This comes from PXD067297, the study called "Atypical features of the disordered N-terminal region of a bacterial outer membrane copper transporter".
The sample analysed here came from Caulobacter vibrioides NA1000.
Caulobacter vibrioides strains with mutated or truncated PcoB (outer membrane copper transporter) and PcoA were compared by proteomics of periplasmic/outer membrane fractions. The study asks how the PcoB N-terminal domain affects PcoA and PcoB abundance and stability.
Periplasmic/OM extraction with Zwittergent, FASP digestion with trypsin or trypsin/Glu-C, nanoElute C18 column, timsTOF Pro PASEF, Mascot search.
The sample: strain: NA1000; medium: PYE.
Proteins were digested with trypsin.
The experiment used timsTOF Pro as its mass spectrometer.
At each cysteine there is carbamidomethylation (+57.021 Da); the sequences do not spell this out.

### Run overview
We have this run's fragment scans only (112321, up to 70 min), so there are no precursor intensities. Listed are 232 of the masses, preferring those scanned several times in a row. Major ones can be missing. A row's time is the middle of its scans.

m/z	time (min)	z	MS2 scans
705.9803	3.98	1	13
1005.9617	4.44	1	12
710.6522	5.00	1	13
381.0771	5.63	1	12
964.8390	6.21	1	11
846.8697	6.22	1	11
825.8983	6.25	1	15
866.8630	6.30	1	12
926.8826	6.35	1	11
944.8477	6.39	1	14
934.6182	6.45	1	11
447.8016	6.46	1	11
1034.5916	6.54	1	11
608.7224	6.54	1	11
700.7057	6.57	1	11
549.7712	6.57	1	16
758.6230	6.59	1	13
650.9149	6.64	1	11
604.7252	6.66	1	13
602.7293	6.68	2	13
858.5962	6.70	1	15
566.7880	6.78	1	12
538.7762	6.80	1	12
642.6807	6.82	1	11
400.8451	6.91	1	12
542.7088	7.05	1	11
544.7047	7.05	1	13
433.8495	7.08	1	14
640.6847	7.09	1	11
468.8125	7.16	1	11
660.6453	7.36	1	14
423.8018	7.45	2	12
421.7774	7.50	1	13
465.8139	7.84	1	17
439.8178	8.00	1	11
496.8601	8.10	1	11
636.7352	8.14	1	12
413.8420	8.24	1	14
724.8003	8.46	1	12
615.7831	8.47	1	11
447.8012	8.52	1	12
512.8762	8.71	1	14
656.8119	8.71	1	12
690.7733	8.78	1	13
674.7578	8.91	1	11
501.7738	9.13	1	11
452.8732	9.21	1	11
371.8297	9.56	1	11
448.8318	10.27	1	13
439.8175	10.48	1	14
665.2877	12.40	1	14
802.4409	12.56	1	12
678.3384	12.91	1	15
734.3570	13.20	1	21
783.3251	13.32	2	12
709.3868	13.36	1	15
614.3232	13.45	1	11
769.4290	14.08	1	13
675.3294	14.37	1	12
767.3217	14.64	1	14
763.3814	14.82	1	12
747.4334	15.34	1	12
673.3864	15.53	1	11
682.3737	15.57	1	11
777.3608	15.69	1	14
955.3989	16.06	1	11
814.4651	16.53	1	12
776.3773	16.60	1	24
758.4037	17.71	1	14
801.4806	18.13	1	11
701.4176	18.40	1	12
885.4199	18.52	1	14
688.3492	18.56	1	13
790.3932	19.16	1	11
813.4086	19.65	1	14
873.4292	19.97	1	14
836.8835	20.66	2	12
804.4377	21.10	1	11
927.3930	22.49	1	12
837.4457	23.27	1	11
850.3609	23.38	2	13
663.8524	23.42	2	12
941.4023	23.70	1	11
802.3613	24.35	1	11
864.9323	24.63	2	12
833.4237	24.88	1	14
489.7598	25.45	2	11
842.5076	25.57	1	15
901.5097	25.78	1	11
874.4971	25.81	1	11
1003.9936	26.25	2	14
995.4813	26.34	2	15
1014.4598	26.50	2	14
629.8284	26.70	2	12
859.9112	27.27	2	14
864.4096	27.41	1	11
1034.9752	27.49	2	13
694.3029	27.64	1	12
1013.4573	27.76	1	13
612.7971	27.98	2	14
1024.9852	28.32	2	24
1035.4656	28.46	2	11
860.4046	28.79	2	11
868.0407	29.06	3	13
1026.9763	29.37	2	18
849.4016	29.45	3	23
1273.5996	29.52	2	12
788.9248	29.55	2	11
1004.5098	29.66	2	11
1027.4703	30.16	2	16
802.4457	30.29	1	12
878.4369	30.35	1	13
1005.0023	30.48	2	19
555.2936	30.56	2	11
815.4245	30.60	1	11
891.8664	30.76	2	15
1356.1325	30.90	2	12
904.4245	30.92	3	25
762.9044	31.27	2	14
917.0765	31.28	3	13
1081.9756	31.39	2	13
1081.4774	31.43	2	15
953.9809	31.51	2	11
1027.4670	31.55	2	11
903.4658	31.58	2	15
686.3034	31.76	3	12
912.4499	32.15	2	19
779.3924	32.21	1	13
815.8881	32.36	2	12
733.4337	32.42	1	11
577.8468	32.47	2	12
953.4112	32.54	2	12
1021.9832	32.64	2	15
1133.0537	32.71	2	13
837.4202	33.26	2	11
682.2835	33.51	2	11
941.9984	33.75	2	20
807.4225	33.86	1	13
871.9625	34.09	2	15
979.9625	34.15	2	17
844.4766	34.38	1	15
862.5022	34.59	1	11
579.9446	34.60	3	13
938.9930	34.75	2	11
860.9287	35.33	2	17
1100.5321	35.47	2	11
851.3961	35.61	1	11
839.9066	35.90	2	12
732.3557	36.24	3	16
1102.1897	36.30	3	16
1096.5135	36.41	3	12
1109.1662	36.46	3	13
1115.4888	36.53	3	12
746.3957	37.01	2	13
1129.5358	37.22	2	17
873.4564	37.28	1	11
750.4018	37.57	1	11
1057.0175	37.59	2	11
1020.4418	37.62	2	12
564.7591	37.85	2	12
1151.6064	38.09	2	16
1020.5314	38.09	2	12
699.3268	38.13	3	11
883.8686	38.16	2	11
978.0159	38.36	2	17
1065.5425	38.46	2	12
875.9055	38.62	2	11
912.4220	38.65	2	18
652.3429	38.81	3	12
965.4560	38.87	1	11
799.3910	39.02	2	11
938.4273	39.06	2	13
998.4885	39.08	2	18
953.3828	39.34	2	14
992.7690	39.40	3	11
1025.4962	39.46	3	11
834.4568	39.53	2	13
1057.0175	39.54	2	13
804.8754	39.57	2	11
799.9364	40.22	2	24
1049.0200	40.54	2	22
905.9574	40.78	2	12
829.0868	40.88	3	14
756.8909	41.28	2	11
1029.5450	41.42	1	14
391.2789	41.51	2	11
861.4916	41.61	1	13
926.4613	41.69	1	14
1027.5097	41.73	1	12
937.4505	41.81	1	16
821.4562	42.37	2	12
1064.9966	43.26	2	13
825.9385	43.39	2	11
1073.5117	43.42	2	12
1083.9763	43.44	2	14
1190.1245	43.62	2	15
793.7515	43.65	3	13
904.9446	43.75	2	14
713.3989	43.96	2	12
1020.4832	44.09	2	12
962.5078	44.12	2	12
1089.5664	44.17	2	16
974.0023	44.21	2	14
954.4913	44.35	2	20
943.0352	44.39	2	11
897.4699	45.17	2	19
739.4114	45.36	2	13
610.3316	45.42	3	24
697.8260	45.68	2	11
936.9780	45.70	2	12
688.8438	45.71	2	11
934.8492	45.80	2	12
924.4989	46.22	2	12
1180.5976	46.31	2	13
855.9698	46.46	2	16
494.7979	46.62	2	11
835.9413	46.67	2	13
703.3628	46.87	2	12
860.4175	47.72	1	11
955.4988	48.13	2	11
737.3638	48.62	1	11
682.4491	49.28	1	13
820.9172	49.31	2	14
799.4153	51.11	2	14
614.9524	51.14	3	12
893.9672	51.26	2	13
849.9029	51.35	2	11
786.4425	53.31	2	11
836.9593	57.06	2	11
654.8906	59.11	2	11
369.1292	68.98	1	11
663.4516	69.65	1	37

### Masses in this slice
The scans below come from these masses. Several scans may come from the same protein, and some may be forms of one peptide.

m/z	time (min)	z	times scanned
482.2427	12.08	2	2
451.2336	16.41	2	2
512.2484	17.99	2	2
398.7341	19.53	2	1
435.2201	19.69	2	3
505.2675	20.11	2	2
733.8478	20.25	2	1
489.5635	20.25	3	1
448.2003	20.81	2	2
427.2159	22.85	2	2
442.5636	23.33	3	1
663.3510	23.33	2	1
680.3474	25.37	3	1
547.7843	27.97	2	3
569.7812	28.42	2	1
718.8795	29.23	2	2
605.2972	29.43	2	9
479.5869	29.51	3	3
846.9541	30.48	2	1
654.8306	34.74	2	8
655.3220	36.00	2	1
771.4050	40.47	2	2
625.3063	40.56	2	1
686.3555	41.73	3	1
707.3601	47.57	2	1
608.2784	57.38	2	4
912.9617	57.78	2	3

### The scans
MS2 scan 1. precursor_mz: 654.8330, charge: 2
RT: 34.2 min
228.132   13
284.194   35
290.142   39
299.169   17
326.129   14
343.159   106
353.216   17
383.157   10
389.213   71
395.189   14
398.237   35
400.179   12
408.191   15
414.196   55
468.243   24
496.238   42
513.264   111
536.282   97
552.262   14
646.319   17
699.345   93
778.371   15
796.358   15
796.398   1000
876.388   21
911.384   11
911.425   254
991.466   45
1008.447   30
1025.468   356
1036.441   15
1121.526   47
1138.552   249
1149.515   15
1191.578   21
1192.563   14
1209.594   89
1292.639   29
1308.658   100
Peptide: VALNDPYFVDR [almost certain]
Source protein: Citrate synthase (CCNA_01983, A0A0H3C985)
What each peak is: 290.142 y2 | 389.213 y3 | 536.282 y4 | 699.345 y5 | 796.398 y6 | 911.425 y7 | 1025.468 y8 | 1138.552 y9 | 1209.594 y10 | 284.194 b3 | 398.237 b4 | 513.264 b5 | 1008.447 y8-NH3 | 1121.526 y9-NH3 | 1191.578 y10-H2O | 1192.563 y10-NH3 | 496.238 b5-NH3 | 646.319 precursor-NH3(2+) | 1308.658 precursor | 228.132 int LN | 299.169 int ALN | 343.159 int LND | 408.191 int PYF | 414.196 int ALND

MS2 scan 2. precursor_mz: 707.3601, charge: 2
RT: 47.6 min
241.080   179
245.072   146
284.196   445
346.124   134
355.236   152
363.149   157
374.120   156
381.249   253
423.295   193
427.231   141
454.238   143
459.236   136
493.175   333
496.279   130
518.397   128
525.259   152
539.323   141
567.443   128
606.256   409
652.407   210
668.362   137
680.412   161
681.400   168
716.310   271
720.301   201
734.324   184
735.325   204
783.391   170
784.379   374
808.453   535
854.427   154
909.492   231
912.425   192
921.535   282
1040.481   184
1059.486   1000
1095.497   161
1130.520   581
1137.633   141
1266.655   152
Peptide: GLIAPDLQLTDEE [almost certain]
Source protein: Chemotaxis protein CheA (cheAI, A0A0H3C5E9)
What each peak is: 493.175 y4 | 606.256 y5 | 734.324 y6 | 1059.486 y9 | 1130.520 y10 | 284.196 b3 | 355.236 b4 | 808.453 b8 | 921.535 b9 | 1137.633 b11 | 1266.655 b12 | 374.120 y3-H2O | 716.310 y6-H2O | 346.124 int TDE | 668.362 int PDLQLT

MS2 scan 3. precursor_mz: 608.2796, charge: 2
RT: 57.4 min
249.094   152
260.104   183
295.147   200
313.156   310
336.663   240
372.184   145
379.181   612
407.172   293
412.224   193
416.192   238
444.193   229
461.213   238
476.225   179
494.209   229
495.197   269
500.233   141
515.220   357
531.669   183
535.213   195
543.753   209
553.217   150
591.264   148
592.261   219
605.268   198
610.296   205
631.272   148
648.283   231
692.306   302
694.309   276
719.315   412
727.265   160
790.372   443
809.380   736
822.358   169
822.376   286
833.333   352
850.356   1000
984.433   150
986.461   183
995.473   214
Peptide: AMGFPTNMFTV [almost certain]
Source protein: Citrate synthase (CCNA_01983, A0A0H3C985)
What each peak is: 809.380 y7 | 260.104 b3 | 407.172 b4 | 605.268 b6 | 719.315 b7 | 850.356 b8 | 694.309 y6-H2O | 833.333 b8-NH3 | 822.358 a8 | 692.306 int PTNMFT

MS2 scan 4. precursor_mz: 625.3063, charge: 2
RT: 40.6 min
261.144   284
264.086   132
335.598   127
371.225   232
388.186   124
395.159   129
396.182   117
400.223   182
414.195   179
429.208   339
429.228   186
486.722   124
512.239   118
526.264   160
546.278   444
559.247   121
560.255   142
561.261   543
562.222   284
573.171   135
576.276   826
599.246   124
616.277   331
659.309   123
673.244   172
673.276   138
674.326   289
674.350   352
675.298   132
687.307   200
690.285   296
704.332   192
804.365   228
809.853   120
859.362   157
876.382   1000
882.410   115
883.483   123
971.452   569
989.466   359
Peptide: SVQNFGAGDILE [highly likely]
Source protein: Ribosome maturation factor RimM (rimM, Q9A2B4)
What each peak is: 261.144 y2 | 546.278 y5 | 429.208 b4 | 576.276 b5 | 704.332 b7 | 876.382 b9 | 989.466 b10 | 559.247 b5-NH3 | 616.277 b6-NH3 | 687.307 b7-NH3 | 859.362 b9-NH3 | 971.452 b10-H2O

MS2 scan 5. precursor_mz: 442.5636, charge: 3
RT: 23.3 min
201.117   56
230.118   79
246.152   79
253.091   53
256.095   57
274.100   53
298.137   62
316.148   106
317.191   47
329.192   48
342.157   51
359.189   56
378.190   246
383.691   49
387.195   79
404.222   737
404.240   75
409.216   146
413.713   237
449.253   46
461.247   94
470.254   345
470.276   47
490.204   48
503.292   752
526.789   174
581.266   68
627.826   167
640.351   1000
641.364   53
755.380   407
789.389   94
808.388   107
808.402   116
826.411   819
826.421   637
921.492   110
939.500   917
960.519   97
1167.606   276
Peptide: ASDILADHVSAAR [almost certain]
Source protein: Chemotaxis protein CheA (cheAI, A0A0H3C5E9)
What each peak is: 246.152 y2 | 317.191 y3 | 404.222 y4 | 503.292 y5 | 640.351 y6 | 755.380 y7 | 378.190 y7(2+) | 826.421 y8 | 413.713 y8(2+) | 939.500 y9 | 470.254 y9(2+) | 526.789 y10(2+) | 1167.606 y11 | 627.826 y12(2+) | 274.100 b3 | 387.195 b4 | 808.402 y8-H2O | 921.492 y9-H2O | 461.247 y9-H2O(2+) | 256.095 b3-H2O | 359.189 a4 | 253.091 int DH | 298.137 int SDI-H2O | 316.148 int SDI

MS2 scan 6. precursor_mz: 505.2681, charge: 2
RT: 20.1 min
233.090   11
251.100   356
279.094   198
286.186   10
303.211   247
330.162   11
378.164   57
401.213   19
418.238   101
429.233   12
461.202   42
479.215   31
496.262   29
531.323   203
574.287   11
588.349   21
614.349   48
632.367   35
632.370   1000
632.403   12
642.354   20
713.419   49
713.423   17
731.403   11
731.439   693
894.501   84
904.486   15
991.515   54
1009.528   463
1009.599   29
Peptide: DYVTLDKR [almost certain]
Source protein: Citrate synthase (CCNA_01983, A0A0H3C985)
What each peak is: 303.211 y2 | 418.238 y3 | 531.323 y4 | 632.370 y5 | 731.439 y6 | 894.501 y7 | 279.094 b2 | 378.164 b3 | 479.215 b4 | 286.186 y2-NH3 | 401.213 y3-NH3 | 713.423 y6-H2O | 461.202 b4-H2O | 574.287 b5-H2O | 251.100 a2 | 496.262 precursor-H2O(2+) | 1009.528 precursor | 330.162 int TLD | 429.233 int VTLD

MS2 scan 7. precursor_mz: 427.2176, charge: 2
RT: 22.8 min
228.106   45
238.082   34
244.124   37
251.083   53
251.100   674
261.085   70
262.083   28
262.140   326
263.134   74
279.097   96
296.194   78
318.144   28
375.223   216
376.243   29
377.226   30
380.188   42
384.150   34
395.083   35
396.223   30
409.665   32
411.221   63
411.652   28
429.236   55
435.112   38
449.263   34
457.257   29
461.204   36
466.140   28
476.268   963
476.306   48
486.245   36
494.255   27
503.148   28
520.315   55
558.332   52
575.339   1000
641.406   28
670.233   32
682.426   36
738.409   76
Compared with scan 6, the neutral mass is about 156.10 Da lighter. Recurring here: scan 6's b2. Shifted by that mass: that scan's y3 to 262.140 (y2 here), y4 to 375.223 (y3 here), y5 to 476.268 (y4 here), y6 to 575.339 (y5 here), y7 to 738.409 (y6 here).
Peptide: DYVTLDK [almost certain]
Source protein: Citrate synthase (CCNA_01983, A0A0H3C985)
What each peak is: 262.140 y2 | 375.223 y3 | 476.268 y4 | 575.339 y5 | 738.409 y6 | 279.097 b2 | 261.085 b2-H2O | 461.204 b4-H2O | 251.100 a2 | 429.236 int VTLD

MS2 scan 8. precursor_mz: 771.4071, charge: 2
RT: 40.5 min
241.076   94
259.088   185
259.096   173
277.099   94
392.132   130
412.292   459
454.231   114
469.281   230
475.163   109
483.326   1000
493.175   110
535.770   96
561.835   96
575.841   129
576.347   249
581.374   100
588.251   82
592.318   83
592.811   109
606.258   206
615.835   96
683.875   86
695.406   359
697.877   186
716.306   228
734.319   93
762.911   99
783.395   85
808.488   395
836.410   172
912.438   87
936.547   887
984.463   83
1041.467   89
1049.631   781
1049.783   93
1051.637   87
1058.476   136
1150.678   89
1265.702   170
Relative to scan 2, this peptide measures about 128.09 Da heavier. Recurring here: scan 2's y4, y5 and y6. Shifted by that mass: that scan's b3 to 412.292 (b4 here), b4 to 483.326 (b5 here), b8 to 936.547 (b9 here), b9 to 1049.631 (b10 here), b11 to 1265.702 (b12 here).
Peptide: KGLIAPDLQLTDEE [almost certain]
Source protein: Chemotaxis protein CheA (cheAI, A0A0H3C5E9)
What each peak is: 277.099 y2 | 392.132 y3 | 493.175 y4 | 606.258 y5 | 734.319 y6 | 412.292 b4 | 483.326 b5 | 695.406 b7 | 808.488 b8 | 936.547 b9 | 1049.631 b10 | 1150.678 b11 | 575.841 b11(2+) | 1265.702 b12 | 697.877 b13(2+) | 475.163 y4-H2O | 588.251 y5-H2O | 716.306 y6-H2O | 1041.467 y9-H2O | 454.231 int PDLQ

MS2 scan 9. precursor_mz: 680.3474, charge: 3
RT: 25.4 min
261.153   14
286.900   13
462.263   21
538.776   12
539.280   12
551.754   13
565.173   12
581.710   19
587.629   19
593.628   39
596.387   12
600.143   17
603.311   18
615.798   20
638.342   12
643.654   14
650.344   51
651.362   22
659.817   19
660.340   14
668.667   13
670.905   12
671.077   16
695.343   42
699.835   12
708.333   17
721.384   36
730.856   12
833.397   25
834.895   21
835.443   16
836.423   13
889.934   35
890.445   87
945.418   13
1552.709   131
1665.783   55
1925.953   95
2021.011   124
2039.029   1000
Peptide: IFILHADHEQNASTSTVR [almost certain]
Source protein: Citrate synthase (CCNA_01983, A0A0H3C985)
What each peak is: 462.263 y4 | 650.344 y6 | 721.384 y7 | 835.443 y8 | 708.333 y13(2+) | 1552.709 y14 | 1665.783 y15 | 833.397 y15(2+) | 889.934 y16(2+) | 593.628 y16(3+) | 1925.953 y17 | 538.776 b9(2+) | 695.343 b12(2+) | 2039.029 precursor | 539.280 b9(2+) 13C

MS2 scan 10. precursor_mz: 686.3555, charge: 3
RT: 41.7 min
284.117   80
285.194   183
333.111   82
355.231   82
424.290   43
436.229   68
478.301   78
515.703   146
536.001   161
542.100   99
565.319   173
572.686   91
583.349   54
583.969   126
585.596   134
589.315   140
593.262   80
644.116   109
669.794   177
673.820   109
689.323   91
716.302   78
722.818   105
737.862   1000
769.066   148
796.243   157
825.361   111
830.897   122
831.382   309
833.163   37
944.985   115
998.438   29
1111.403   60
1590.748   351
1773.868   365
Peptide: GLILADPPALVGDHEGPEEK [more likely than not]
Source protein: Ribosome maturation factor RimM (rimM, Q9A2B4), if the peptide is right
What each peak is: 825.361 y7 | 689.323 y13(2+) | 737.862 y14(2+) | 830.897 y16(2+) | 1773.868 y17 | 583.349 b6 | 478.301 int PPALV

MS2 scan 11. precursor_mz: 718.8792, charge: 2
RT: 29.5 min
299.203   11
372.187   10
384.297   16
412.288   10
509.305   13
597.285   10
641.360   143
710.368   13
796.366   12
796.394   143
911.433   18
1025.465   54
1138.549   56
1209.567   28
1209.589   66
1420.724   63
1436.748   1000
Compared with scan 1, this peptide measures about 128.09 Da heavier. Shared peaks include that scan's y6, y7, y8, y9 and y10. Shifted by that mass: that scan's b3 to 412.288 (b4 here), b5 to 641.360 (b6 here).
Peptide: KVALNDPYFVDR [highly likely]
Source protein: Citrate synthase (CCNA_01983, A0A0H3C985)
What each peak is: 796.394 y6 | 911.433 y7 | 1025.465 y8 | 1138.549 y9 | 1209.589 y10 | 299.203 b3 | 412.288 b4 | 641.360 b6 | 372.187 y3-NH3 | 509.305 b5-NH3 | 384.297 a4 | 710.368 precursor-NH3(2+) | 1436.748 precursor

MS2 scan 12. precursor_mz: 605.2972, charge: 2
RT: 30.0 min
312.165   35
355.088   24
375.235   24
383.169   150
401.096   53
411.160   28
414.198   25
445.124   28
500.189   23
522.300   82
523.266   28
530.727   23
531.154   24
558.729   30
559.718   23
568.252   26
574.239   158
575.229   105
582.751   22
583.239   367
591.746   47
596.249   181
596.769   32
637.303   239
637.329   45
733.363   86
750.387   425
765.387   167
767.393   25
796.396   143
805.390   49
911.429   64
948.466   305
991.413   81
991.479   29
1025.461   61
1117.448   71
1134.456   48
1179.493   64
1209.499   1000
Against scan 1, the neutral mass is about 99.07 Da lighter. Shared peaks include that scan's y6, y7 and y8. Shifted by that mass: that scan's b5 to 414.198 (b4 here).
Peptide: ALNDPYFVDR [more likely than not]
Source protein: Citrate synthase (CCNA_01983, A0A0H3C985), if the peptide is right
What each peak is: 796.396 y6 | 911.429 y7 | 1025.461 y8 | 414.198 b4

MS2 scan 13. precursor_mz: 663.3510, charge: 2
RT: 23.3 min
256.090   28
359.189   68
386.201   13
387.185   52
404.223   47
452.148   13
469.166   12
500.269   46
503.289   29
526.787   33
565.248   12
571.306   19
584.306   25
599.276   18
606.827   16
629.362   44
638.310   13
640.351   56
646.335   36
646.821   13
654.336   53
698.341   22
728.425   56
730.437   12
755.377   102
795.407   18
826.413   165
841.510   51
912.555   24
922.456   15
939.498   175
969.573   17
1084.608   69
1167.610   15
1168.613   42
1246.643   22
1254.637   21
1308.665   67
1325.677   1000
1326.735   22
Same neutral mass as scan 5, in a different charge state and at about the same time. Recurring here: that scan's y4, y5, y6, y7, y8, y9, y10(2+) and y11.
Peptide: ASDILADHVSAAR [highly likely]
Source protein: Chemotaxis protein CheA (cheAI, A0A0H3C5E9)
What each peak is: 404.223 y4 | 503.289 y5 | 640.351 y6 | 755.377 y7 | 826.413 y8 | 939.498 y9 | 526.787 y10(2+) | 1167.610 y11 | 584.306 y11(2+) | 1254.637 y12 | 387.185 b4 | 500.269 b5 | 571.306 b6 | 922.456 b9 | 256.090 b3-H2O | 359.189 a4 | 654.336 precursor-H2O(2+) | 1325.677 precursor

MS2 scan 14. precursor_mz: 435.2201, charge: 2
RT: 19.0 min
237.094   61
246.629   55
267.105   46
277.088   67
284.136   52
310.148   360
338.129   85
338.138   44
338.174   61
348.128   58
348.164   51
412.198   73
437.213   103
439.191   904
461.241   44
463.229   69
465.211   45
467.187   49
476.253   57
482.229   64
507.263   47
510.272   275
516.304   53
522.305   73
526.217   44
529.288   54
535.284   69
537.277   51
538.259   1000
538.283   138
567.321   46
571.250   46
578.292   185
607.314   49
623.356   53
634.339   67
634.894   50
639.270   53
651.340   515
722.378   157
Peptide: TAHEVLAE [highly likely]
Source protein: Citrate synthase (CCNA_01983, A0A0H3C985)
What each peak is: 310.148 b3 | 439.191 b4 | 538.259 b5 | 651.340 b6 | 722.378 b7 | 267.105 int HE | 437.213 int AHEV

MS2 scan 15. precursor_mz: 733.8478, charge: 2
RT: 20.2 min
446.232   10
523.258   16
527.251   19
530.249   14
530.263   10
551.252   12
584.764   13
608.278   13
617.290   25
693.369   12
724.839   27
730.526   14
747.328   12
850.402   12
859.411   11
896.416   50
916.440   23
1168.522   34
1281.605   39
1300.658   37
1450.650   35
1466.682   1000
Peptide: NAIDHGLESPEER [almost certain]
Source protein: Chemotaxis protein CheA (cheAI, A0A0H3C5E9)
What each peak is: 530.263 y4 | 617.290 y5 | 859.411 y7 | 916.440 y8 | 527.251 y9(2+) | 1168.522 y10 | 584.764 y10(2+) | 1281.605 y11 | 551.252 b5 | 608.278 b6 | 850.402 b8 | 523.258 a5 | 724.839 precursor-H2O(2+) | 1466.682 precursor

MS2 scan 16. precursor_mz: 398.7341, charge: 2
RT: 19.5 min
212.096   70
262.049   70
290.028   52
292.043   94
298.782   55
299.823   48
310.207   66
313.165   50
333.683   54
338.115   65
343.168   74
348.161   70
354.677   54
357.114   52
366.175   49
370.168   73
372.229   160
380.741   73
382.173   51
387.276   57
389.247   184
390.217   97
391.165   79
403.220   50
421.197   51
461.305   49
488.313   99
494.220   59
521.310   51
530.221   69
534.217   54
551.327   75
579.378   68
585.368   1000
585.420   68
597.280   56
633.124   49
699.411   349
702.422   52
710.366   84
Peptide: PNPVLTR [almost certain]
Source protein: Citrate synthase (CCNA_01983, A0A0H3C985)
What each peak is: 389.247 y3 | 488.313 y4 | 585.368 y5 | 699.411 y6 | 521.310 b5 | 372.229 y3-NH3 | 390.217 precursor-NH3(2+)

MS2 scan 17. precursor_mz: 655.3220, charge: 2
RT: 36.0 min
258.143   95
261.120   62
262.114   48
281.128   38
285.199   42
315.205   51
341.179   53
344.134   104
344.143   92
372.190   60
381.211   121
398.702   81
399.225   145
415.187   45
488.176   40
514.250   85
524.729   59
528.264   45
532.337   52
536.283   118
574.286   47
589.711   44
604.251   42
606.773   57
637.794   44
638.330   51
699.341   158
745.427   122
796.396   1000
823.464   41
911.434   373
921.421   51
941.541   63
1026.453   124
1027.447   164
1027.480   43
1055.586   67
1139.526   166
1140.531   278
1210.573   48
Relative to scan 1, this peptide measures about 0.98 Da heavier. Shared peaks include that scan's y4, y5, y6 and y7. Shifted by that mass: that scan's b4 to 399.225, b5 to 514.250, y8 to 1026.453, y9 to 1139.526, y10 to 1210.573.
Peptide: VALN(deam)DPYFVDR [almost certain]
Source protein: Citrate synthase (CCNA_01983, A0A0H3C985)
What each peak is: 536.283 y4 | 699.341 y5 | 796.396 y6 | 398.702 y6(2+) | 911.434 y7 | 1026.453 y8 | 1139.526 y9 | 1210.573 y10 | 399.225 b4 | 514.250 b5 | 921.421 b8 | 372.190 y3-NH3 | 381.211 b4-H2O | 344.143 int LN(deam)D

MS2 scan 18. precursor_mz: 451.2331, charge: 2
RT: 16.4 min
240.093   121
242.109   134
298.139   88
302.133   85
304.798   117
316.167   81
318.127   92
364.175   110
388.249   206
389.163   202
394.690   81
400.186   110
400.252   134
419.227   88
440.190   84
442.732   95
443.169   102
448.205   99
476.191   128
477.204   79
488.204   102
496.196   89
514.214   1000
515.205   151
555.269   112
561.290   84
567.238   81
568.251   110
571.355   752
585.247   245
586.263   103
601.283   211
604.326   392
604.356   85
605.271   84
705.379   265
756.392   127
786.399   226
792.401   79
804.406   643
Peptide: none found

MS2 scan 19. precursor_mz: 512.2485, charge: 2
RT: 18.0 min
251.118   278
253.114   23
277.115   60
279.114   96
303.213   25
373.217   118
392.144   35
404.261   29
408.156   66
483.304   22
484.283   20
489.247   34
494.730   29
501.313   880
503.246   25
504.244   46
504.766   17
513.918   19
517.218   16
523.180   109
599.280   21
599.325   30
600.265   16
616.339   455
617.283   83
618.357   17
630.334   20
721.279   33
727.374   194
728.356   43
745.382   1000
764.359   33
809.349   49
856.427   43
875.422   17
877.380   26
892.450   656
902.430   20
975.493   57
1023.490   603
Peptide: MFEDPTRK [almost certain]
Source protein: Citrate synthase (CCNA_01983, A0A0H3C985)
What each peak is: 303.213 y2 | 404.261 y3 | 501.313 y4 | 616.339 y5 | 745.382 y6 | 892.450 y7 | 279.114 b2 | 408.156 b3 | 523.180 b4 | 721.279 b6 | 877.380 b7 | 483.304 y4-H2O | 484.283 y4-NH3 | 727.374 y6-H2O | 728.356 y6-NH3 | 875.422 y7-NH3 | 251.118 a2 | 503.246 precursor-H2O(2+) | 1023.490 precursor | 277.115 int FE | 392.144 int FED

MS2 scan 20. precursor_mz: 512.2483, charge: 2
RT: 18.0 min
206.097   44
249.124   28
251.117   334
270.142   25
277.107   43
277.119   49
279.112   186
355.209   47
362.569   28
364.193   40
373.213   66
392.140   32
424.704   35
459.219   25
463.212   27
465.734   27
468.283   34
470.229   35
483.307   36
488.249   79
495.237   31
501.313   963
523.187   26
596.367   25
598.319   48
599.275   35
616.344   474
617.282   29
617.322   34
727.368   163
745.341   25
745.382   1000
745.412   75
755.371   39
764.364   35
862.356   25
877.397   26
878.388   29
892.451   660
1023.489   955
Same precursor as scan 19 and at about the same time. Recurring here: that scan's b2, b4, b7, y4, y5, y6 and y7.
Peptide: MFEDPTRK [almost certain]
Source protein: Citrate synthase (CCNA_01983, A0A0H3C985)
What each peak is: 501.313 y4 | 616.344 y5 | 745.382 y6 | 892.451 y7 | 279.112 b2 | 523.187 b4 | 877.397 b7 | 483.307 y4-H2O | 727.368 y6-H2O | 364.193 y6-H2O(2+) | 251.117 a2 | 1023.489 precursor | 249.124 int FE-CO | 277.119 int FE | 355.209 int PTR

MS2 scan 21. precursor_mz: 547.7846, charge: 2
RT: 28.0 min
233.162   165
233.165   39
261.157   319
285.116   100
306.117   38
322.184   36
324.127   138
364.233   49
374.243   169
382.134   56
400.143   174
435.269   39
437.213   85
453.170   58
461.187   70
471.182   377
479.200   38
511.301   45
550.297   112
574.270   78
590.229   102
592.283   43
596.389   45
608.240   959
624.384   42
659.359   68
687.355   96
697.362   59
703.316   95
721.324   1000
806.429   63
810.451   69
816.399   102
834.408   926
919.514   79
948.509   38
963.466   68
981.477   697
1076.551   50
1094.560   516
Compared with scan 9, this peptide measures about 944.47 Da lighter. Shifted by that mass: scan 9's y14 to 608.240 (y5 here), y15 to 721.324 (y6 here), y17 to 981.477 (y8 here).
Peptide: IFILHADHE [almost certain]
Source protein: Citrate synthase (CCNA_01983, A0A0H3C985)
What each peak is: 285.116 y2 | 400.143 y3 | 471.182 y4 | 608.240 y5 | 721.324 y6 | 834.408 y7 | 981.477 y8 | 261.157 b2 | 374.243 b3 | 624.384 b5 | 810.451 b7 | 382.134 y3-H2O | 453.170 y4-H2O | 590.229 y5-H2O | 703.316 y6-H2O | 816.399 y7-H2O | 963.466 y8-H2O | 233.165 a2 | 596.389 a5 | 1094.560 precursor | 322.184 int LHA | 324.127 int HAD | 364.233 int ILH | 435.269 int ILHA | 437.213 int LHAD | 461.187 int HADH | 511.301 int FILH

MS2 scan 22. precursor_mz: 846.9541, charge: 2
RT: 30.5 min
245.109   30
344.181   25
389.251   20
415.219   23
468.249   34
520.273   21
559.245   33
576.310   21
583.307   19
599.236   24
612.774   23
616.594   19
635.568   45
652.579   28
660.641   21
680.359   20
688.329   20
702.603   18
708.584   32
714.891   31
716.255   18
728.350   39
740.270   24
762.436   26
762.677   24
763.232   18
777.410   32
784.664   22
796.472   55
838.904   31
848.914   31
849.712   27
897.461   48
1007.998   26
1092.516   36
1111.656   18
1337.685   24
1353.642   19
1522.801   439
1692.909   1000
Peptide: AVPAEDWKPNPVLTR [less likely]
Source protein: Citrate synthase (CCNA_01983, A0A0H3C985), if the peptide is right
What each peak is: 389.251 y3 | 796.472 y7 | 1522.801 y13 | 468.249 b5 | 897.461 b8 | 1337.685 y11-NH3 | 1692.909 precursor

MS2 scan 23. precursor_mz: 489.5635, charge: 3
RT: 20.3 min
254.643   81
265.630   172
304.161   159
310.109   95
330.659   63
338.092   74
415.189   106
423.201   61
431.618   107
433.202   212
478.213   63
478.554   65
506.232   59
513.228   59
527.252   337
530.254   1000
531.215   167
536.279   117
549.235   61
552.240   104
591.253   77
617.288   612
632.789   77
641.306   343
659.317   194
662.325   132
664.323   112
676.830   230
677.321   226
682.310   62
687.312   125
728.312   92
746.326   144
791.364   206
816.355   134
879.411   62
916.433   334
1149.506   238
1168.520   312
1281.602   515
The same neutral mass as scan 15, in a different charge state and at about the same time. The peaks in common include that scan's y4, y5, y8, y9(2+), y10 and y11.
Peptide: NAIDHGLESPEER [almost certain]
Source protein: Chemotaxis protein CheA (cheAI, A0A0H3C5E9)
What each peak is: 304.161 y2 | 433.202 y3 | 530.254 y4 | 265.630 y4(2+) | 617.288 y5 | 746.326 y6 | 916.433 y8 | 527.252 y9(2+) | 1168.520 y10 | 1281.602 y11 | 641.306 y11(2+) | 676.830 y12(2+) | 415.189 y3-H2O | 513.228 y4-NH3 | 728.312 y6-H2O | 632.789 y11-NH3(2+) | 591.253 b6-NH3

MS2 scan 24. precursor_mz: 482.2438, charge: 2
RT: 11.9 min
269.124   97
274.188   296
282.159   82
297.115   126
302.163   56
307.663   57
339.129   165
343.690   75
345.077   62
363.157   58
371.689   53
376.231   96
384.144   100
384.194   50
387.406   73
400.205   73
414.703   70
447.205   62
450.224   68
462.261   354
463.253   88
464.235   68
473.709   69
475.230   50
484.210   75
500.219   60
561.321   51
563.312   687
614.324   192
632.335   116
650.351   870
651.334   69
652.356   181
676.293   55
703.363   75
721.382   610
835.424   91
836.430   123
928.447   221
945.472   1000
Compared with scan 9, this peptide measures about 1075.55 Da lighter. Shared peaks include scan 9's y4, y6, y7 and y8.
Peptide: QNASTSTVR [almost certain]
Source protein: Citrate synthase (CCNA_01983, A0A0H3C985)
What each peak is: 274.188 y2 | 462.261 y4 | 563.312 y5 | 282.159 y5(2+) | 650.351 y6 | 721.382 y7 | 835.424 y8 | 632.335 y6-H2O | 703.363 y7-H2O | 297.115 b3-NH3 | 384.144 b4-NH3 | 484.210 b5-H2O

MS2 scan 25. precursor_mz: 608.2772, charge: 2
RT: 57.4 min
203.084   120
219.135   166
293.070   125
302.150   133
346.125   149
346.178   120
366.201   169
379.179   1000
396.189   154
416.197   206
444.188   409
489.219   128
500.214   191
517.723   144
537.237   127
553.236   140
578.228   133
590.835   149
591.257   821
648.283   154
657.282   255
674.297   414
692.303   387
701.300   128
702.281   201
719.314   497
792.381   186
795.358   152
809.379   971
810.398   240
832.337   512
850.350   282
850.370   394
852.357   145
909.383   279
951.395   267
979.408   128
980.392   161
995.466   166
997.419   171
Same precursor as scan 3 and at about the same time. Recurring here: scan 3's b7, b8 and y7.
Peptide: AMGFPTNMFTV [almost certain]
Source protein: Citrate synthase (CCNA_01983, A0A0H3C985)
What each peak is: 219.135 y2 | 366.201 y3 | 809.379 y7 | 203.084 b2 | 719.314 b7 | 850.350 b8 | 997.419 b9 | 995.466 y9-H2O | 701.300 b7-H2O | 702.281 b7-NH3 | 832.337 b8-H2O | 979.408 b9-H2O | 980.392 b9-NH3 | 302.150 int GFP | 444.188 int PTNM | 591.257 int PTNMF | 692.303 int PTNMFT

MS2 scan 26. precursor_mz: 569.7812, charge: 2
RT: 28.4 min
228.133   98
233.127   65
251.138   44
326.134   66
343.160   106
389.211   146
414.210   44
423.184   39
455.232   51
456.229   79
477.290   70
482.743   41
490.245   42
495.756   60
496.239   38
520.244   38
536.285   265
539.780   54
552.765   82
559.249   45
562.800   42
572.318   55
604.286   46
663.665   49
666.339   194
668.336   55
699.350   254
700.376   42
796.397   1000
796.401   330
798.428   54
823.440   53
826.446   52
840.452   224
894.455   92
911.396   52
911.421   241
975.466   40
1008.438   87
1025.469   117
Compared with scan 1, this peptide measures about 170.10 Da lighter. Recurring here: scan 1's y3, y4, y5, y6, y7 and y8. Shifted by that mass: scan 1's b4 to 228.133 (b2 here), b5 to 343.160 (b3 here).
Peptide: LNDPYFVDR [almost certain]
Source protein: Citrate synthase (CCNA_01983, A0A0H3C985)
What each peak is: 389.211 y3 | 536.285 y4 | 699.350 y5 | 796.397 y6 | 911.421 y7 | 1025.469 y8 | 228.133 b2 | 343.160 b3 | 1008.438 y8-NH3 | 326.134 b3-NH3 | 423.184 b4-NH3

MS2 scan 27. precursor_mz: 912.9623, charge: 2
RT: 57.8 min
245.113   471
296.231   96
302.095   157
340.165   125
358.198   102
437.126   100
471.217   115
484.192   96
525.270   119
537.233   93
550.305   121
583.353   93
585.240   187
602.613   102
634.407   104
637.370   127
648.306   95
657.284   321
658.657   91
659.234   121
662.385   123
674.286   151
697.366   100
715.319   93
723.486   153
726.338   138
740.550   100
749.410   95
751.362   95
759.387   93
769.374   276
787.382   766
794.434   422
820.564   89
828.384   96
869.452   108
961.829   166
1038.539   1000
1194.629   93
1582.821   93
Peptide: ATLDDSALPLLQNLDPE [highly likely]
Source protein: Chemotaxis protein CheA (cheAI, A0A0H3C5E9)
What each peak is: 245.113 y2 | 715.319 y6 | 1038.539 y9 | 674.286 b7 | 787.382 b8 | 585.240 b6-H2O | 769.374 b8-H2O | 759.387 a8 | 471.217 int QNLD

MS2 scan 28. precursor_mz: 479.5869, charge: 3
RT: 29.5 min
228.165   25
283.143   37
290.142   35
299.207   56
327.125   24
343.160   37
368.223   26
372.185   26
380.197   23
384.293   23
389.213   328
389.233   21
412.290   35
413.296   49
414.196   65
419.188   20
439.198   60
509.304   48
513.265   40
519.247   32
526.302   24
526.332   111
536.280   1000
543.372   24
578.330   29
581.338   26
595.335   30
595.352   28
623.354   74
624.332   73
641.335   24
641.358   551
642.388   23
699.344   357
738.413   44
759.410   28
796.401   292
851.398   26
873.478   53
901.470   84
The same neutral mass as scan 11, at another charge and at about the same time. Recurring here: that scan's b3, b4, b6 and y6.
Peptide: KVALNDPYFVDR [almost certain]
Source protein: Citrate synthase (CCNA_01983, A0A0H3C985)
What each peak is: 290.142 y2 | 389.213 y3 | 536.280 y4 | 699.344 y5 | 796.401 y6 | 299.207 b3 | 412.290 b4 | 526.332 b5 | 641.358 b6 | 738.413 b7 | 901.470 b8 | 372.185 y3-NH3 | 519.247 y4-NH3 | 509.304 b5-NH3 | 623.354 b6-H2O | 624.332 b6-NH3 | 384.293 a4 | 873.478 a8 | 343.160 int LND | 414.196 int ALND

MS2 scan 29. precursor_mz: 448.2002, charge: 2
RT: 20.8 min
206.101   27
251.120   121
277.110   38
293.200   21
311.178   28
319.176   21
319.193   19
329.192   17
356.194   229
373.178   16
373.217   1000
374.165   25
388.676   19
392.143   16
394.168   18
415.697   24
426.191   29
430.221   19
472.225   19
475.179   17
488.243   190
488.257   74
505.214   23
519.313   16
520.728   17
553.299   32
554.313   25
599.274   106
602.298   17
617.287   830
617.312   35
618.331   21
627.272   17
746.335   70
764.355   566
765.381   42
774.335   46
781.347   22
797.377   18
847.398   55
Against scan 20, the neutral mass is about 128.10 Da lighter. Shifted by that mass: scan 20's y4 to 373.217 (y3 here), y5 to 488.243 (y4 here), y6 to 617.287 (y5 here), y7 to 764.355 (y6 here).
Peptide: MFEDPTR [almost certain]
Source protein: Citrate synthase (CCNA_01983, A0A0H3C985)
What each peak is: 373.217 y3 | 488.243 y4 | 617.287 y5 | 764.355 y6 | 356.194 y3-NH3 | 599.274 y5-H2O | 746.335 y6-H2O | 374.165 y6-NH3(2+) | 251.120 a2 | 392.143 int FED

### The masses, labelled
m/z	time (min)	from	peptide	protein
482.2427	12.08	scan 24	QNASTSTVR	Citrate synthase (A0A0H3C985)
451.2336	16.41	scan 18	no label	-
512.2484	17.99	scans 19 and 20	MFEDPTRK	Citrate synthase (A0A0H3C985)
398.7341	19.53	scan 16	PNPVLTR	Citrate synthase (A0A0H3C985)
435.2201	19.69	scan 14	TAHEVLAE	Citrate synthase (A0A0H3C985)
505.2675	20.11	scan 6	DYVTLDKR	Citrate synthase (A0A0H3C985)
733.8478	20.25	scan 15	NAIDHGLESPEER	cheAI
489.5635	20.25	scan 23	NAIDHGLESPEER	cheAI
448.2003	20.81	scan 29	MFEDPTR	Citrate synthase (A0A0H3C985)
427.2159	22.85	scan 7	DYVTLDK	Citrate synthase (A0A0H3C985)
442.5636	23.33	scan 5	ASDILADHVSAAR	cheAI
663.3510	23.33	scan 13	ASDILADHVSAAR	cheAI
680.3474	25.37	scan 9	IFILHADHEQNASTSTVR	Citrate synthase (A0A0H3C985)
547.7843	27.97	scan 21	IFILHADHE	Citrate synthase (A0A0H3C985)
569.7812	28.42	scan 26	LNDPYFVDR	Citrate synthase (A0A0H3C985)
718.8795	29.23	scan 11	KVALNDPYFVDR	Citrate synthase (A0A0H3C985)
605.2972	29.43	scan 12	ALNDPYFVDR (uncertain)	Citrate synthase (A0A0H3C985), if the peptide is right
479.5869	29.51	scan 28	KVALNDPYFVDR	Citrate synthase (A0A0H3C985)
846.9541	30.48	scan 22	AVPAEDWKPNPVLTR (only a guess)	Citrate synthase (A0A0H3C985), if the peptide is right
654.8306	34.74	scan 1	VALNDPYFVDR	Citrate synthase (A0A0H3C985)
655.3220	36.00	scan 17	VALN(deam)DPYFVDR	Citrate synthase (A0A0H3C985)
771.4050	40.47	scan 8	KGLIAPDLQLTDEE	cheAI
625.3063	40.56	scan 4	SVQNFGAGDILE	rimM
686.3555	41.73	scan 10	GLILADPPALVGDHEGPEEK (uncertain)	rimM, if the peptide is right
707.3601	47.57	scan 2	GLIAPDLQLTDEE	cheAI
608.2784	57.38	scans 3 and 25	AMGFPTNMFTV	Citrate synthase (A0A0H3C985)
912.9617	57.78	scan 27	ATLDDSALPLLQNLDPE	cheAI

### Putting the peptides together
- Scans 1, 3, 6, 7, 9, 11, 14, 16, 17, 19, 20, 21, 24, 25, 26, 28 and 29: 13 peptides of Citrate synthase (CCNA_01983, A0A0H3C985). These scans cover residues 211-217, 222-239, 319-326, 343-354, 370-380, 397-404 and 419-426 of its 426 residues. Scans 12 and 22 may belong here too.
- Scans 2, 5, 8, 13, 15, 23 and 27: 5 peptides of Chemotaxis protein CheA (cheAI, A0A0H3C5E9). These scans cover residues 93-105, 224-240, 478-490 and 535-548 of its 762 residues.